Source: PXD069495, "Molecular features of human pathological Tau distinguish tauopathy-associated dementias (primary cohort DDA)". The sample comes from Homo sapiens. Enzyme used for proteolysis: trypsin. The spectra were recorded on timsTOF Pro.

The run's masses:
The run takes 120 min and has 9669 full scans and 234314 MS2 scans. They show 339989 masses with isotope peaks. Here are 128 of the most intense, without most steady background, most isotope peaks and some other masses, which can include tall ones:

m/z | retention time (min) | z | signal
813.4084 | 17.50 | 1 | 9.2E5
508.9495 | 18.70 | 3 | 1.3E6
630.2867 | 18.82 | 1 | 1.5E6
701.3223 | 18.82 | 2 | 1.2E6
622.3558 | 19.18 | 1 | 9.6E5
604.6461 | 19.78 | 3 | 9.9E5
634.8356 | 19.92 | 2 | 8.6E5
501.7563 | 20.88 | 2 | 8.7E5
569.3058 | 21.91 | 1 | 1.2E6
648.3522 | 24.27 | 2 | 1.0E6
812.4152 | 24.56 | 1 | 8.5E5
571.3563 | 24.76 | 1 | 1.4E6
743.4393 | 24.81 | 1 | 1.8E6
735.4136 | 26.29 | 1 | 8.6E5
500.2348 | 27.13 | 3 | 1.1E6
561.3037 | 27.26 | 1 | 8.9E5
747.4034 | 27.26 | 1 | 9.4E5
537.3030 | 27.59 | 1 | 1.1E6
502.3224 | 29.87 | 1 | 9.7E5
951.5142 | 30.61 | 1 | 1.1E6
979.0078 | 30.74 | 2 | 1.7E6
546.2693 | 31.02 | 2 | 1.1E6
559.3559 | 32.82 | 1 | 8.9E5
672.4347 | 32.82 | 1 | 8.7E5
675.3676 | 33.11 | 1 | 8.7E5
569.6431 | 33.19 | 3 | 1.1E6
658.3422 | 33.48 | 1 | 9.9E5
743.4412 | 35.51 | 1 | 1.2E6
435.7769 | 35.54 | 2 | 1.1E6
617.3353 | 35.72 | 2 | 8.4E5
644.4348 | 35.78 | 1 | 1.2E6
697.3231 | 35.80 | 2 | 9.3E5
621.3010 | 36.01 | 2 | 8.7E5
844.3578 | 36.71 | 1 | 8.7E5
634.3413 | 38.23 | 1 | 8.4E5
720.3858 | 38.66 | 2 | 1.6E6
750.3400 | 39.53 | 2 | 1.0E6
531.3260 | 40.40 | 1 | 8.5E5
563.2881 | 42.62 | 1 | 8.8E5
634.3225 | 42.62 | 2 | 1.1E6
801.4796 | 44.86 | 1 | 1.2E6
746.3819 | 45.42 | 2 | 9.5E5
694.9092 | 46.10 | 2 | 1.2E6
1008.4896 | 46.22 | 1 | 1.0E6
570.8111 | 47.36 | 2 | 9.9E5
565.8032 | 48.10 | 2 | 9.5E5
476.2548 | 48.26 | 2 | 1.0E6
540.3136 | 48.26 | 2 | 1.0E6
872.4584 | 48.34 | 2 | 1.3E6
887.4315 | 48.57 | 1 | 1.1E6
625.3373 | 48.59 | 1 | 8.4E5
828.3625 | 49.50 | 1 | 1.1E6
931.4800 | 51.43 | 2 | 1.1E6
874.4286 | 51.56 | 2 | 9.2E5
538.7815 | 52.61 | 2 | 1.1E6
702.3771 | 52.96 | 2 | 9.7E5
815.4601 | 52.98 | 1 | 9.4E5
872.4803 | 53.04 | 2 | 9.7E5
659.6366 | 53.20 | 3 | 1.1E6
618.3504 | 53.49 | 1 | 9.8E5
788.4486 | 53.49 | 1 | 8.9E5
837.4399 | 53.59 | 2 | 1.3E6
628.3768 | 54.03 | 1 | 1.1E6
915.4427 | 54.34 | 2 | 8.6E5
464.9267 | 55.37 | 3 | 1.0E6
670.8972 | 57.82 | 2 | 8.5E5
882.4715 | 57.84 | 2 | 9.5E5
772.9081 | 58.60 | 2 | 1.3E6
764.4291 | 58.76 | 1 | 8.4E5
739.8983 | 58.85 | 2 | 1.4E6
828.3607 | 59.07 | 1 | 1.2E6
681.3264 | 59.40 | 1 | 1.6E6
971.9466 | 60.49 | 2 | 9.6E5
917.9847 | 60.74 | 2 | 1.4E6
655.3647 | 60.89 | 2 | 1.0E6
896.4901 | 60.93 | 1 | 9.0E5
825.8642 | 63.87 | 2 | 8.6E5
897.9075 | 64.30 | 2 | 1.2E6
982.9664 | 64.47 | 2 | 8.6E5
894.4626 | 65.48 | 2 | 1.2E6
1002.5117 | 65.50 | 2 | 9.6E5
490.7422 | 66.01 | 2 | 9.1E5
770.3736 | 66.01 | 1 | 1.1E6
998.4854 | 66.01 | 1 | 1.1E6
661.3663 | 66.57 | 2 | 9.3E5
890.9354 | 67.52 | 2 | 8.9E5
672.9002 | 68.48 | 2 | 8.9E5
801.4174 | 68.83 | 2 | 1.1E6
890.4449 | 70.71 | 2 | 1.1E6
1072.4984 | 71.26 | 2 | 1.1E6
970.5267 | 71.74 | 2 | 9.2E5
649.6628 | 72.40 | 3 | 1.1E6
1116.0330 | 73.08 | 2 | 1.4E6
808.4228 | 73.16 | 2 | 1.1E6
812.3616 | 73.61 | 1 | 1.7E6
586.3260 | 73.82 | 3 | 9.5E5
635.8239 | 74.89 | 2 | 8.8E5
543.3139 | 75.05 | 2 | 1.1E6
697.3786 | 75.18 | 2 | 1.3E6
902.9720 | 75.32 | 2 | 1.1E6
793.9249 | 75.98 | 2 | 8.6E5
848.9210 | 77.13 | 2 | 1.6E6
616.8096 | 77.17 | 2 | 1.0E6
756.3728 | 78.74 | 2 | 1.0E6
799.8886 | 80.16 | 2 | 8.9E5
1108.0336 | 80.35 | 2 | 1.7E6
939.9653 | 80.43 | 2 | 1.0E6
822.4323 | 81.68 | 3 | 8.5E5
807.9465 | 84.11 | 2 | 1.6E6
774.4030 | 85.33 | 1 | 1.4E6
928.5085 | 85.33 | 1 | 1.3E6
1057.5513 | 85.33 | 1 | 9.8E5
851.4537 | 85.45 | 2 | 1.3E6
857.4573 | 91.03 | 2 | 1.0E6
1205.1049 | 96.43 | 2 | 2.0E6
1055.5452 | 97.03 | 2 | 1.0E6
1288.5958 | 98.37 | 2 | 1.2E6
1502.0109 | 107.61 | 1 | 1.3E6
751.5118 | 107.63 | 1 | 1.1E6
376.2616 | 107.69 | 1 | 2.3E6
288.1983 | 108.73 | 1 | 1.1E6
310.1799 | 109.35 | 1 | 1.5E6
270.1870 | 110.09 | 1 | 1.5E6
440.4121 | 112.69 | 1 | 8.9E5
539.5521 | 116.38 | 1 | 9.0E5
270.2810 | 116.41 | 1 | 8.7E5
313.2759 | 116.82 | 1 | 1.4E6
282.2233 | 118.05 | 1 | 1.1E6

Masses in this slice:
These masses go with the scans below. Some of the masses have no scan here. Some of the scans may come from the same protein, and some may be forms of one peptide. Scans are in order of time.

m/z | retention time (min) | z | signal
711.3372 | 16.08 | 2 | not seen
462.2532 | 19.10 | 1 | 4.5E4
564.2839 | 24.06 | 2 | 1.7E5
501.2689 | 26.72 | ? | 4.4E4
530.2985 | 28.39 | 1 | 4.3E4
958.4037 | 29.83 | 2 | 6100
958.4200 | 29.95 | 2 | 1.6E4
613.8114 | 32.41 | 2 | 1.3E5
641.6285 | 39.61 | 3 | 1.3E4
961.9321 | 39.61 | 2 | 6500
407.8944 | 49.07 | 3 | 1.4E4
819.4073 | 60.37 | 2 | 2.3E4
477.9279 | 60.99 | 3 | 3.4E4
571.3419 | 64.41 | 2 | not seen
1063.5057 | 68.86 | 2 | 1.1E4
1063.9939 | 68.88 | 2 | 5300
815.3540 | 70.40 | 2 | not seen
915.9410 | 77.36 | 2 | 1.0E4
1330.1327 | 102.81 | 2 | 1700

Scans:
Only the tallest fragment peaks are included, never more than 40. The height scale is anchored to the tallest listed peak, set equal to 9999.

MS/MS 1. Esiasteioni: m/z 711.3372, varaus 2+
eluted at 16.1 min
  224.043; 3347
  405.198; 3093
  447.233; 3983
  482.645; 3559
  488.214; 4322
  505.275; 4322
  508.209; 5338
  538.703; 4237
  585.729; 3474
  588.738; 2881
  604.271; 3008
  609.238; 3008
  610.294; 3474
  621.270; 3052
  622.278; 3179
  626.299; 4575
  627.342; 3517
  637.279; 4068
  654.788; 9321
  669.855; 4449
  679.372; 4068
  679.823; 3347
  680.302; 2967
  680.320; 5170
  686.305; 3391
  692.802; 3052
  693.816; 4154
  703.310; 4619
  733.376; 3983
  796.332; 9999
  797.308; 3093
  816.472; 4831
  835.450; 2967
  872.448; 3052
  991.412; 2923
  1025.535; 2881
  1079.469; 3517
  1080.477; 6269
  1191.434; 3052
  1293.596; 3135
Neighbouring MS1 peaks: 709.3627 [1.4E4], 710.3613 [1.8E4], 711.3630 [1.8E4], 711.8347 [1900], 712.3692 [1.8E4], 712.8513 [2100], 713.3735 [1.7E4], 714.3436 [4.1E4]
Annotated peaks: {"654.788": "y11++", "447.233": "y4+", "627.342": "b6+", "1079.469": "y9+", "621.270": "y5+", "604.271": "y10++"}
Peptide: LTQGQVC[+71.0371]C[+71.0371]NGTR
Probability correct: 0.99
Protein: 4-trimethylaminobutyraldehyde dehydrogenase (ALDH9A1, P49189)

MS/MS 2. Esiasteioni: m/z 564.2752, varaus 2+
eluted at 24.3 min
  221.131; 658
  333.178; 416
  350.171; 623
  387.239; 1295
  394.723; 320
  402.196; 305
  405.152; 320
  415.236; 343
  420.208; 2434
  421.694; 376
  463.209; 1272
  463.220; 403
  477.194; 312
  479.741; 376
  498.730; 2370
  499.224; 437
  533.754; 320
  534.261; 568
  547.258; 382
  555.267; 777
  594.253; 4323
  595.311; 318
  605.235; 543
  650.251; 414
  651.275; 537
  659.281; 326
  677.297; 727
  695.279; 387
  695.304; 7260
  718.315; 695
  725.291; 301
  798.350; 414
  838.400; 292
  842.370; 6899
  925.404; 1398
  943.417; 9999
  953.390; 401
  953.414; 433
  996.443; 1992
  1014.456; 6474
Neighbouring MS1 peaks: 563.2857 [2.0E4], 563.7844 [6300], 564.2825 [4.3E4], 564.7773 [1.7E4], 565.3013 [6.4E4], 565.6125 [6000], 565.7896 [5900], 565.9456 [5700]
Annotated peaks: {"943.417": "y8+", "695.304": "y6+", "842.370": "y7+", "1014.456": "y9+", "594.253": "y5+", "420.208": "y4+", "498.730": "y9-H2O++", "996.443": "y9-H2O+", "925.404": "y8-H2O+", "463.209": "y8-H2O++", "555.267": "parent-H2O++", "677.297": "y6-H2O+", "350.171": "TFT internal", "499.224": "y9-NH3++", "333.178": "y3+", "421.694": "y7++", "415.236": "b4-H2O+", "402.196": "y4-H2O+"}
Peptide: IATFTC[+71.0371]SGEK
Probability correct: 0.99
Protein: 4-trimethylaminobutyraldehyde dehydrogenase (ALDH9A1, P49189)

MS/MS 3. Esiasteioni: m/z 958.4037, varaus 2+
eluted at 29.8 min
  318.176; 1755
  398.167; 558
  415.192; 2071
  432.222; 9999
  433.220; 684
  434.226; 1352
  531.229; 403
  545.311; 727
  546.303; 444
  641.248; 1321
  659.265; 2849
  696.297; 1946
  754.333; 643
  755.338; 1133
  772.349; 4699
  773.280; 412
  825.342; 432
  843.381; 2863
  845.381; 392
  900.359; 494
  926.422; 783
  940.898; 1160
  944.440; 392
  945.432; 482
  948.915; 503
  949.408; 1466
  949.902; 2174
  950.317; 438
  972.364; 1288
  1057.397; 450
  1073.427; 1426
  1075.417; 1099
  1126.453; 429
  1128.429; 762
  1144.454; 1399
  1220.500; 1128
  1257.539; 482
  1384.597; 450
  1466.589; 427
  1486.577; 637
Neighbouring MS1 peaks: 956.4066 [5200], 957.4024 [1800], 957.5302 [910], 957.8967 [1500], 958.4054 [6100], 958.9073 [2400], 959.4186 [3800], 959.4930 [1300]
Annotated peaks: {"432.222": "y4+", "772.349": "b6+", "843.381": "b7+", "659.265": "b5+", "949.902": "parent-NH3++", "415.192": "b3+", "696.297": "y6+", "318.176": "y3+", "949.408": "parent-H2O++", "1073.427": "y9+", "1144.454": "y10+", "641.248": "b5-H2O+", "972.364": "y8+", "1220.500": "b10+", "926.422": "b8-H2O+", "545.311": "y5+", "754.333": "b6-H2O+", "398.167": "b3-NH3+", "1257.539": "y11+", "825.342": "y7+", "1126.453": "y10-H2O+", "1466.589": "b12-H2O+", "944.440": "b8+"}
Peptide: EREDEIATM[+15.9949]EC[+47.9847]INNGK
Probability correct: 0.90
Protein: 4-trimethylaminobutyraldehyde dehydrogenase (ALDH9A1, P49189)

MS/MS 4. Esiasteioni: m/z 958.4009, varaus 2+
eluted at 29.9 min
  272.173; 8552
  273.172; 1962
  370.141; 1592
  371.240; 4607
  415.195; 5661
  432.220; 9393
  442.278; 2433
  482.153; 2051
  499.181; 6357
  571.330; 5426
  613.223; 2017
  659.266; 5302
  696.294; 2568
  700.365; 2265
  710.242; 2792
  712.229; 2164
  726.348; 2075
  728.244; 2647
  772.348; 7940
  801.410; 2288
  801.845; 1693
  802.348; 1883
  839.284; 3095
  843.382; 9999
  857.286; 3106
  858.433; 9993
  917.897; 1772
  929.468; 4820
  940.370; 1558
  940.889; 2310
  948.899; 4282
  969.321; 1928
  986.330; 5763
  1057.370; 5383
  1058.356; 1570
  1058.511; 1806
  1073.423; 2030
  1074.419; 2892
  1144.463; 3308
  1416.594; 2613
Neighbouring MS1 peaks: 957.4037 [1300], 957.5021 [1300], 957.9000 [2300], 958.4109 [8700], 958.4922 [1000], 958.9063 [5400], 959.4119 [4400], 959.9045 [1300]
Annotated peaks: {"843.382": "b7+", "432.220": "y4+", "772.348": "b6+", "415.195": "b3+", "659.266": "b5+", "1144.463": "y10+", "696.294": "y6+", "1073.423": "y9+"}
Peptide: EREDEIATM[+15.9949]EC[+47.9847]INNGK
Probability correct: 0.40
Protein: 4-trimethylaminobutyraldehyde dehydrogenase (ALDH9A1, P49189), if the peptide is right

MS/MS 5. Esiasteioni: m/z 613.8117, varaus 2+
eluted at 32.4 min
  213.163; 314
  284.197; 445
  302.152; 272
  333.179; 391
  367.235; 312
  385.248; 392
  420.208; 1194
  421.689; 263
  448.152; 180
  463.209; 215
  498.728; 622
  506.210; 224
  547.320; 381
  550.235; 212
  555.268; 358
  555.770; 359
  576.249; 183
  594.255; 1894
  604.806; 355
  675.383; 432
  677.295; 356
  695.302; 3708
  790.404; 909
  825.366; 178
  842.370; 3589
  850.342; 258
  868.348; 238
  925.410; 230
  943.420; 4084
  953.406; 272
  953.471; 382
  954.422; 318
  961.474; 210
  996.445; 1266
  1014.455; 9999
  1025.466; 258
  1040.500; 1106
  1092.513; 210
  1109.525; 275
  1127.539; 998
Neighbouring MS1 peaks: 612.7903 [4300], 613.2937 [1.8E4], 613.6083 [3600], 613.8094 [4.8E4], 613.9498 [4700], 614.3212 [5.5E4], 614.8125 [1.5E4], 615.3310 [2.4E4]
Relative to scan 2, this peptide measures about 99.07 Da heavier. Shared peaks include that scan's y3+, y4+, y5+, y6+, y7+, y7++, y8+ and y9+.
Annotated peaks: {"1014.455": "y9+", "943.420": "y8+", "695.302": "y6+", "842.370": "y7+", "594.255": "y5+", "996.445": "y9-H2O+", "420.208": "y4+", "1127.539": "y10+", "498.728": "y9-H2O++", "284.197": "b3+", "385.248": "b4+", "333.179": "y3+", "555.770": "y10-H2O++ M+1", "555.268": "y10-H2O++", "677.295": "y6-H2O+", "604.806": "parent-H2O++", "213.163": "b2+", "367.235": "b4-H2O+", "1109.525": "y10-H2O+", "421.689": "y7++", "925.410": "y8-H2O+", "463.209": "y8-H2O++", "576.249": "y5-H2O+", "448.152": "C[+71.0371]SGE internal"}
Peptide: VIATFTC[+71.0371]SGEK
Probability correct: 0.99
Protein: 4-trimethylaminobutyraldehyde dehydrogenase (ALDH9A1, P49189)

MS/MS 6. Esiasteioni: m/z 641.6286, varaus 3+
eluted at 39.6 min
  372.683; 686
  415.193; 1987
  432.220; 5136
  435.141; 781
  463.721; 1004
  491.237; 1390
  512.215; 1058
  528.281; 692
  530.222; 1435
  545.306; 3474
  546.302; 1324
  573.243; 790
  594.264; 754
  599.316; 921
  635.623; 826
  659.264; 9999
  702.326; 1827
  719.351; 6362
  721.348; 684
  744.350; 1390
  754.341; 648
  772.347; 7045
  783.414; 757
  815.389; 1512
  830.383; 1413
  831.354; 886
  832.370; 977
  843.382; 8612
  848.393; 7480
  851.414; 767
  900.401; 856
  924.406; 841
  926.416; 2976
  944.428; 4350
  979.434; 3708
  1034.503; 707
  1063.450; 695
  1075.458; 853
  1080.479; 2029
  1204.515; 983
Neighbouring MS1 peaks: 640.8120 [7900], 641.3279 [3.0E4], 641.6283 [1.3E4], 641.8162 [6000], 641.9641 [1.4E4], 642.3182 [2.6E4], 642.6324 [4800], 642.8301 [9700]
Against scan 3, this peptide measures about 7.07 Da heavier. Recurring here: scan 3's b3+, b5+, b6+, b7+, b8+, y4+ and y5+. Moved by the same mass: scan 3's y8+ to 979.434, y9+ to 1080.479.
Annotated peaks: {"659.264": "b5+", "843.382": "b7+", "848.393": "y7+", "772.347": "b6+", "719.351": "y6+", "432.220": "y4+", "944.428": "b8+", "979.434": "y8+", "545.306": "y5+", "926.416": "b8-H2O+", "1080.479": "y9+", "415.193": "b3+", "702.326": "y6-NH3+", "815.389": "a7+", "530.222": "b4+", "830.383": "y7-H2O+", "744.350": "a6+", "512.215": "b4-H2O+", "1204.515": "b10+", "635.623": "parent-H2O+++", "1063.450": "y9-NH3+", "528.281": "y5-NH3+", "754.341": "b6-H2O+"}
Peptide: EREDEIATMEC[+71.0371]INNGK
Probability correct: 0.99
Protein: 4-trimethylaminobutyraldehyde dehydrogenase (ALDH9A1, P49189)

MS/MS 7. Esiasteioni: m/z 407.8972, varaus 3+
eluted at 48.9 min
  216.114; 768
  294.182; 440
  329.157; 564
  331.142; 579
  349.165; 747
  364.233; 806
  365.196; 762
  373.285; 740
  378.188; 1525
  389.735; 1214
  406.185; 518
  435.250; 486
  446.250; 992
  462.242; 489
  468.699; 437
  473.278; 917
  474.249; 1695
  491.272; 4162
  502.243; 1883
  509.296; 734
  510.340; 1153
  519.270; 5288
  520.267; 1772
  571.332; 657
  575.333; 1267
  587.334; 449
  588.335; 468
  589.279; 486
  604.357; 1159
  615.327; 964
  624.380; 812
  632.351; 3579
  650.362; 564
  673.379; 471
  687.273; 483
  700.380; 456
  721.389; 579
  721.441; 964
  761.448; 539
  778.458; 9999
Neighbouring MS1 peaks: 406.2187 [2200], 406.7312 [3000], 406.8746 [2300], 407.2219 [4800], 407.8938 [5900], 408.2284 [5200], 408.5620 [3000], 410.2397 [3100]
Annotated peaks: {"778.458": "y7+", "575.333": "PNHLI internal", "389.735": "y7++", "510.340": "y4+", "721.441": "y6+", "624.380": "y5+", "216.114": "a2+", "365.196": "NHL internal", "349.165": "PNH internal", "373.285": "y3+", "331.142": "b3+", "761.448": "y7-NH3+", "406.185": "GPNH internal"}
Peptide: GWSIGPNHLIK
Probability correct: 0.99
Protein: Kynurenine--oxoglutarate transaminase 3 (KYAT3, Q6YP21)

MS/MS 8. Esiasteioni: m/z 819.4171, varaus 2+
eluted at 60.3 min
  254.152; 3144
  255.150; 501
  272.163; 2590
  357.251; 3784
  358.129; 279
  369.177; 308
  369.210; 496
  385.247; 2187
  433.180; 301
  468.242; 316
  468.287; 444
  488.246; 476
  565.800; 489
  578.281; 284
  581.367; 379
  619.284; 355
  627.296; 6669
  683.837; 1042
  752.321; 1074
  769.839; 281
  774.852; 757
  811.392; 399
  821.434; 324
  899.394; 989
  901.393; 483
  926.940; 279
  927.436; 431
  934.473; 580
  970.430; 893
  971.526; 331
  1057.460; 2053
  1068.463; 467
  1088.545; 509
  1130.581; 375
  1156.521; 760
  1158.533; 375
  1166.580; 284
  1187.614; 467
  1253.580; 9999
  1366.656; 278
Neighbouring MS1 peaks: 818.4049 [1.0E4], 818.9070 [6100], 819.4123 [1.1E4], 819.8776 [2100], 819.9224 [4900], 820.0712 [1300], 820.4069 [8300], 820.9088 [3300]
Annotated peaks: {"1253.580": "y11+", "627.296": "y11++", "357.251": "a4+", "254.152": "b3-H2O+", "272.163": "b3+", "385.247": "b4+", "1057.460": "y9+", "752.321": "y6+", "683.837": "y12++", "899.394": "y7+", "970.430": "y8+", "1156.521": "y10+", "369.210": "SAIP internal", "581.367": "b6+", "578.281": "y5+", "1366.656": "y12+"}
Peptide: LSAIPVSAFC[+71.0371]NSETK
Probability correct: 0.99
Protein: Kynurenine--oxoglutarate transaminase 3 (KYAT3, Q6YP21)

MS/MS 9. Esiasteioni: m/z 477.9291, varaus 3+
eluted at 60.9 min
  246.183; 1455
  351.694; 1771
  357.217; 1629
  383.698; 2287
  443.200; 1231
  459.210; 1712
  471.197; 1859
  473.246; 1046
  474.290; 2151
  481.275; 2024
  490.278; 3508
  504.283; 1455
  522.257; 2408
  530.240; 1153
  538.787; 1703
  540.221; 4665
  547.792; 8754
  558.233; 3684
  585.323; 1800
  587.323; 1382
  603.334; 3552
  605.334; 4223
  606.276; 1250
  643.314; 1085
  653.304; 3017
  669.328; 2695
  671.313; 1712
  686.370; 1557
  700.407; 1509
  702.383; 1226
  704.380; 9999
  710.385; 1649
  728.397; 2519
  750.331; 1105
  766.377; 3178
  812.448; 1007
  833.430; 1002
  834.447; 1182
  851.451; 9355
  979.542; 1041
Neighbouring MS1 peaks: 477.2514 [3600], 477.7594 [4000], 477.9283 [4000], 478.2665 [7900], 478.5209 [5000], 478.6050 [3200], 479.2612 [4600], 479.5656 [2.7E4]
Annotated peaks: {"704.380": "y6+", "851.451": "y7+", "547.792": "y9++", "603.334": "y5+", "490.278": "y8++", "728.397": "b6+", "474.290": "y4+", "481.275": "y8-H2O++", "585.323": "y5-H2O+", "459.210": "TEEV internal", "538.787": "y9-H2O++", "710.385": "b6-H2O+", "686.370": "y6-H2O+", "700.407": "a6+", "246.183": "y2+", "504.283": "LDKF internal", "979.542": "y8+", "833.430": "y7-H2O+"}
Peptide: E[-18.0106]ILDKFTEEVVK
Probability correct: 0.50
Runners-up: EILD[-18.0106]KFTEEVVK, probability 0.35
The fragments leave the site open.
Protein: 4-trimethylaminobutyraldehyde dehydrogenase (ALDH9A1, P49189)

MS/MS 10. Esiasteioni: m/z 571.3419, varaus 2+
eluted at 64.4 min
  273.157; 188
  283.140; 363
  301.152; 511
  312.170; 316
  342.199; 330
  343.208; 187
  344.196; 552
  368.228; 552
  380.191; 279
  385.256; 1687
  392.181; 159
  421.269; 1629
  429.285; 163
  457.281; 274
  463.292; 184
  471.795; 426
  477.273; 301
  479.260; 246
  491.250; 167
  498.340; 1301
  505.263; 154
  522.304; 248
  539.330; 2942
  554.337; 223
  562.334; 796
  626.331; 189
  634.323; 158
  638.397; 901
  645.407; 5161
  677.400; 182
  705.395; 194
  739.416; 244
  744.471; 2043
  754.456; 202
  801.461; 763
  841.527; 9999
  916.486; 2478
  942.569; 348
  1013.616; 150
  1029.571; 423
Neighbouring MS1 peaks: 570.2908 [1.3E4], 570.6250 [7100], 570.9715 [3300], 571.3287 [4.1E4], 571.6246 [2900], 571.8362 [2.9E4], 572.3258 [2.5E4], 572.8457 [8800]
Annotated peaks: {"841.527": "y7+", "645.407": "y5+", "744.471": "y6+", "385.256": "y3+", "421.269": "y7++", "498.340": "y4+", "562.334": "parent-H2O++", "344.196": "PVF internal", "368.228": "y3-NH3+", "301.152": "b4+", "471.795": "y8++", "283.140": "b4-H2O+", "942.569": "y8+", "380.191": "b5-H2O+", "457.281": "PVFI internal", "479.260": "b6-H2O+", "739.416": "b8-H2O+", "554.337": "PVFIP internal", "626.331": "b7-H2O+", "273.157": "a4+", "1013.616": "y9+"}
Peptide: AGATPVFIPLR
Probability correct: 0.99
Protein: Kynurenine--oxoglutarate transaminase 3 (KYAT3, Q6YP21)

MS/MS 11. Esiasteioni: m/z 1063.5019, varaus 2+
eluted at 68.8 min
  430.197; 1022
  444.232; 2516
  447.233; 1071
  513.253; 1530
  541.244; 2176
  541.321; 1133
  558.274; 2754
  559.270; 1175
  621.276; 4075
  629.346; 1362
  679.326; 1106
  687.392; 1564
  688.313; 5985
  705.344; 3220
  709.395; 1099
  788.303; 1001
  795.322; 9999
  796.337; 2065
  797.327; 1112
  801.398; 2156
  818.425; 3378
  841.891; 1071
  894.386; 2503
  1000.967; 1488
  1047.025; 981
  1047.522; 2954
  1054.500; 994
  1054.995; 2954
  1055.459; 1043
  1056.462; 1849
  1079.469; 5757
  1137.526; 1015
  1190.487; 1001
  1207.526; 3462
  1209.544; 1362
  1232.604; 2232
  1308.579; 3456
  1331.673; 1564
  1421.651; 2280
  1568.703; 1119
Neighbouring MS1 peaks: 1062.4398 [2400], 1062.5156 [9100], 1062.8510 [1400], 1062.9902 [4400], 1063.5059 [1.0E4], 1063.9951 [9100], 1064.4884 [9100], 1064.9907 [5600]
Against scan 1, this peptide measures about 704.33 Da heavier. The peaks in common include that scan's y4+, y5+ and y9+. Moved by the same mass: scan 1's b6+ to 1331.673 (b13+ here).
Annotated peaks: {"795.322": "y6+", "688.313": "b7-NH3+", "1079.469": "y9+", "621.276": "y5+", "1207.526": "y10+", "1308.579": "y11+", "818.425": "b8+", "705.344": "b7+", "1047.522": "b10+", "1054.995": "parent-NH3++", "558.274": "b6+", "444.232": "b5+", "894.386": "y7+", "1421.651": "y12+", "1232.604": "b12+", "541.244": "b6-NH3+", "801.398": "b8-NH3+", "1331.673": "b13+", "1568.703": "y13+", "447.233": "y4+", "841.891": "y14++", "430.197": "y4-NH3+", "1190.487": "y10-NH3+", "1054.500": "parent-H2O++"}
Peptide: GALMANFLTQGQVC[+71.0371]C[+71.0371]NGTR
Probability correct: 0.99
Protein: 4-trimethylaminobutyraldehyde dehydrogenase (ALDH9A1, P49189)

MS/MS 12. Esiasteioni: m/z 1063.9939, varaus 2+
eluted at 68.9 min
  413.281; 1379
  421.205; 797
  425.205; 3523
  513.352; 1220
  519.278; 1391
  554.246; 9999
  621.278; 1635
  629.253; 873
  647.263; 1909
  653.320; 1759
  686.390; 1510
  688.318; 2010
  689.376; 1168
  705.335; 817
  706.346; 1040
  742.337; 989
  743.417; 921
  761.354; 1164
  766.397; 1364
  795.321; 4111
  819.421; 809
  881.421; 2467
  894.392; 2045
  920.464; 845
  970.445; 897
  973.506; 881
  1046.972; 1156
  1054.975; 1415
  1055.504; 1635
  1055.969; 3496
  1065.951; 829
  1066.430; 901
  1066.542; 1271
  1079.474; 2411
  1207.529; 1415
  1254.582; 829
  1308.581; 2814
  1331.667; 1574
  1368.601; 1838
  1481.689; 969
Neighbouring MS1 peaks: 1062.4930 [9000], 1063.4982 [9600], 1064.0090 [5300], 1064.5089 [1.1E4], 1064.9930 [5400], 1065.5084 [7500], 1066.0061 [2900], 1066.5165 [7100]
Relative to scan 11, this peptide measures about 0.98 Da heavier. Shared peaks include scan 11's y5+, y6+, y7+, y9+, y10+ and y11+. Shifted by that mass: that scan's b8+ to 819.421.
Annotated peaks: {"795.321": "y6+", "1308.581": "y11+", "1079.474": "y9+", "894.392": "y7+", "688.318": "b7-H2O+", "621.278": "y5+", "1054.975": "parent-H2O++", "1207.529": "y10+", "920.464": "b9+", "819.421": "b8+"}
Peptide: GALMAN[+0.9840]FLTQGQVC[+71.0371]C[+71.0371]NGTR
Probability correct: 0.70
Runners-up: GALMANFLTQGQVC[+71.0371]C[+71.0371]NGTR at M+1, probability 0.05
The extra dalton could be deamidation or an isotope peak.
Protein: 4-trimethylaminobutyraldehyde dehydrogenase (ALDH9A1, P49189), if the peptide is right

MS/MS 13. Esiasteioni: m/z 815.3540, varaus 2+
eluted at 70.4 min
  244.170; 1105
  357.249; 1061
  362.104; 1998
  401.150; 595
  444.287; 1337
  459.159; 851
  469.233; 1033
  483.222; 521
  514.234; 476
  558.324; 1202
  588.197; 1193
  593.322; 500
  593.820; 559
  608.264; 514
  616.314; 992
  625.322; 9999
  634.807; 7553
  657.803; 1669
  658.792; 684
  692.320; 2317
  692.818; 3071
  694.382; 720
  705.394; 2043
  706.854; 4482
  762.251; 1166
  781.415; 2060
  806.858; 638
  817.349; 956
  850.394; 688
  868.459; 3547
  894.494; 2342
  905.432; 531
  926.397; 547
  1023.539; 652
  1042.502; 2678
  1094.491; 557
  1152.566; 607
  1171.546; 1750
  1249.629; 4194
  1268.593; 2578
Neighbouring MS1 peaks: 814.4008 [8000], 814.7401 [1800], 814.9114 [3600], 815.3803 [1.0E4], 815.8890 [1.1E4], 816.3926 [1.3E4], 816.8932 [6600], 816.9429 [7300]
Annotated peaks: {"634.807": "y10++", "868.459": "y7+", "692.818": "y11++ M+1", "1042.502": "y8+", "1268.593": "y10+", "692.320": "y11++", "705.394": "y6+", "362.104": "b3+", "1171.546": "y9+", "444.287": "y4+", "558.324": "y5+", "588.197": "b5+", "762.251": "b6+", "244.170": "y2+", "357.249": "y3+", "459.159": "b4+", "401.150": "PEC[+71.0371] internal"}
Peptide: MDDPEC[+71.0371]YFNSLPK
Probability correct: 0.99
Protein: Kynurenine--oxoglutarate transaminase 3 (KYAT3, Q6YP21)
Probable second peptide in the scan: AFYPEEISSM[+15.9949]VLTK, 2+, precursor 815.91. Ions: y6+ 694.382, y7+ 781.415, y8+ 894.494, y9+ 1023.539

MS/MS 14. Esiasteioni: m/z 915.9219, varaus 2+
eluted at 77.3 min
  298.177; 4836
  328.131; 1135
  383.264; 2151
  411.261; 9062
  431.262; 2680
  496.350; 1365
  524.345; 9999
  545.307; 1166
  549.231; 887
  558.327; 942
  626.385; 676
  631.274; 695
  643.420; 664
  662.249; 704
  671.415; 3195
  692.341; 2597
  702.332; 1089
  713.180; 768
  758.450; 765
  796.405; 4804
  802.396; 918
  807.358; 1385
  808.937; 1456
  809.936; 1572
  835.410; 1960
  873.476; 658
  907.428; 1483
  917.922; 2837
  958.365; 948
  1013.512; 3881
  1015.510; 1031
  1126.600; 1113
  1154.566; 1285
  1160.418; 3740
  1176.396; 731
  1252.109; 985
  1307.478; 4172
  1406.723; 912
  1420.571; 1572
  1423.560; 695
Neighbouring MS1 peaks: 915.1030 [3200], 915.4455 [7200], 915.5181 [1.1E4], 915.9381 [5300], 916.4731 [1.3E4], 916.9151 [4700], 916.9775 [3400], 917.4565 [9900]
Annotated peaks: {"524.345": "b5+", "411.261": "b4+", "298.177": "b3+", "1307.478": "y11+", "1160.418": "y10+", "671.415": "b6+", "431.262": "y4+", "692.341": "y6+", "383.264": "a4+", "1420.571": "y12+", "807.358": "y7+", "496.350": "a5+", "545.307": "y5+", "958.365": "y8+", "758.450": "b7+", "643.420": "a6+", "873.476": "b8+"}
Peptide: SPLIIFSDC[+47.9847]DM[+15.9949]NNAVK
Probability correct: 0.90
Protein: 4-trimethylaminobutyraldehyde dehydrogenase (ALDH9A1, P49189)

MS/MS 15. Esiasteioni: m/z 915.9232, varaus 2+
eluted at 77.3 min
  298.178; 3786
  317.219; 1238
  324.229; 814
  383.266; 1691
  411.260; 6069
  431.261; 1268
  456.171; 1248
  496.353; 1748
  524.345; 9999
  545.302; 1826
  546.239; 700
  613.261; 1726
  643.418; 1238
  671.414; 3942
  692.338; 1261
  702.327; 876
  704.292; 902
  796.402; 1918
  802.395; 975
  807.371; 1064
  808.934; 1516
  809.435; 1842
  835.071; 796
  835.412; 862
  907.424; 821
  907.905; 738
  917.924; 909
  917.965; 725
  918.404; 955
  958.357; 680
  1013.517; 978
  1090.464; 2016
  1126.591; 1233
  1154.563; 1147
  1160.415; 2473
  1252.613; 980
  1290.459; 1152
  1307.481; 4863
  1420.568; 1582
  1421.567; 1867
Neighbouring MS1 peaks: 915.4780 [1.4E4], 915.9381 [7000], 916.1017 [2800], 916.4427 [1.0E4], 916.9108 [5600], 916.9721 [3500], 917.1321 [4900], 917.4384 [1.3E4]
The same precursor as scan 14 and at about the same time. Shared peaks include scan 14's y4+, y5+, y6+, y7+, y8+, y10+, y11+ and y12+.
Annotated peaks: {"524.345": "b5+", "411.260": "b4+", "1307.481": "y11+", "671.414": "b6+", "298.178": "b3+", "1160.415": "y10+", "1421.567": "y12+ M+1", "545.302": "y5+", "496.353": "a5+", "383.266": "a4+", "1420.568": "y12+", "431.261": "y4+", "692.338": "y6+", "317.219": "y3+", "643.418": "a6+", "1290.459": "y11-NH3+", "807.371": "y7+", "324.229": "PLI internal", "958.357": "y8+"}
Peptide: SPLIIFSDC[+47.9847]DM[+15.9949]NNAVK
Probability correct: 0.90
Protein: 4-trimethylaminobutyraldehyde dehydrogenase (ALDH9A1, P49189)

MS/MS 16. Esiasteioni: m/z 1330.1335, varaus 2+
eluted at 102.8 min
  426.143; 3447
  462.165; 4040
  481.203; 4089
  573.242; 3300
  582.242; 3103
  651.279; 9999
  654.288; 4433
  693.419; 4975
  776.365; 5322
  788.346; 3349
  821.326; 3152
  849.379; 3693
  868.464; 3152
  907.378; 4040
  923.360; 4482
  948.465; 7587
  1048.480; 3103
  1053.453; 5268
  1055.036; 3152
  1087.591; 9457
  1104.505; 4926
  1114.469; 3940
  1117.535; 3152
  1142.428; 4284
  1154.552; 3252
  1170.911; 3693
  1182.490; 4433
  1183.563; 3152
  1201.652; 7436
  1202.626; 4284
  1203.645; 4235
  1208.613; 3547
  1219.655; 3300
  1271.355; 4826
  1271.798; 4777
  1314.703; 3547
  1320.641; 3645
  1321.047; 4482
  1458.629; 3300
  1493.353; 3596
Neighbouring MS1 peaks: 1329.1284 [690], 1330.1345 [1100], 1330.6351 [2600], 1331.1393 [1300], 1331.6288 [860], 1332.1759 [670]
Annotated peaks: {"651.279": "y6+", "1087.591": "y10+", "1201.652": "y11+", "1053.453": "b9+", "1182.490": "b10+", "481.203": "FEGF internal", "849.379": "b7+", "1314.703": "y12+", "573.242": "b5+", "1458.629": "b12+"}
Peptide: IDQSEFEGFEYINPLLLSTEESV
Probability correct: 0.90
Protein: Protein kinase C zeta type (PRKCZ, Q05513)

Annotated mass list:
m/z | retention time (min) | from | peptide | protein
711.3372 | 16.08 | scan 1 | LTQGQVC[+71.0371]C[+71.0371]NGTR | ALDH9A1
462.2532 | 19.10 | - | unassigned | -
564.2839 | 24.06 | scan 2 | IATFTC[+71.0371]SGEK | ALDH9A1
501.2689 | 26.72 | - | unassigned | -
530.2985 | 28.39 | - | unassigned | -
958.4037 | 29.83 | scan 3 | EREDEIATM[+15.9949]EC[+47.9847]INNGK | ALDH9A1
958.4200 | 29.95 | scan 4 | EREDEIATM[+15.9949]EC[+47.9847]INNGK (only a guess) | ALDH9A1, if the peptide is right
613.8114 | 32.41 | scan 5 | VIATFTC[+71.0371]SGEK | ALDH9A1
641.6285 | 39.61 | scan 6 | EREDEIATMEC[+71.0371]INNGK | ALDH9A1
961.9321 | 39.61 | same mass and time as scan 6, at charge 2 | EREDEIATMEC[+71.0371]INNGK | ALDH9A1
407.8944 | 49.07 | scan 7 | GWSIGPNHLIK | KYAT3
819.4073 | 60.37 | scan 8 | LSAIPVSAFC[+71.0371]NSETK | KYAT3
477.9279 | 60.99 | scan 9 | E[-18.0106]ILDKFTEEVVK (site uncertain) | ALDH9A1
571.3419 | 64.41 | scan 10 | AGATPVFIPLR | KYAT3
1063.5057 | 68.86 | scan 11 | GALMANFLTQGQVC[+71.0371]C[+71.0371]NGTR | ALDH9A1
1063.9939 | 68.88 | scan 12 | GALMAN[+0.9840]FLTQGQVC[+71.0371]C[+71.0371]NGTR (uncertain) | ALDH9A1, if the peptide is right
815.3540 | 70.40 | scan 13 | MDDPEC[+71.0371]YFNSLPK | KYAT3
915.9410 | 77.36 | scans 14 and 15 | SPLIIFSDC[+47.9847]DM[+15.9949]NNAVK | ALDH9A1
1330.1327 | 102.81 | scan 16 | IDQSEFEGFEYINPLLLSTEESV | PRKCZ

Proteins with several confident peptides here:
- Scans 1, 2, 3, 5, 6, 9, 11, 14 and 15: 7 peptides of 4-trimethylaminobutyraldehyde dehydrogenase (ALDH9A1, P49189). These scans cover residues 39-49, 86-101, 259-293 and 299-310 of its 494 residues. Scans 4 and 12 may belong here too.
- Scans 7, 8, 10 and 13: 4 peptides of Kynurenine--oxoglutarate transaminase 3 (KYAT3, Q6YP21). These scans cover residues 169-179, 290-300, 332-344 and 407-421 of its 454 residues.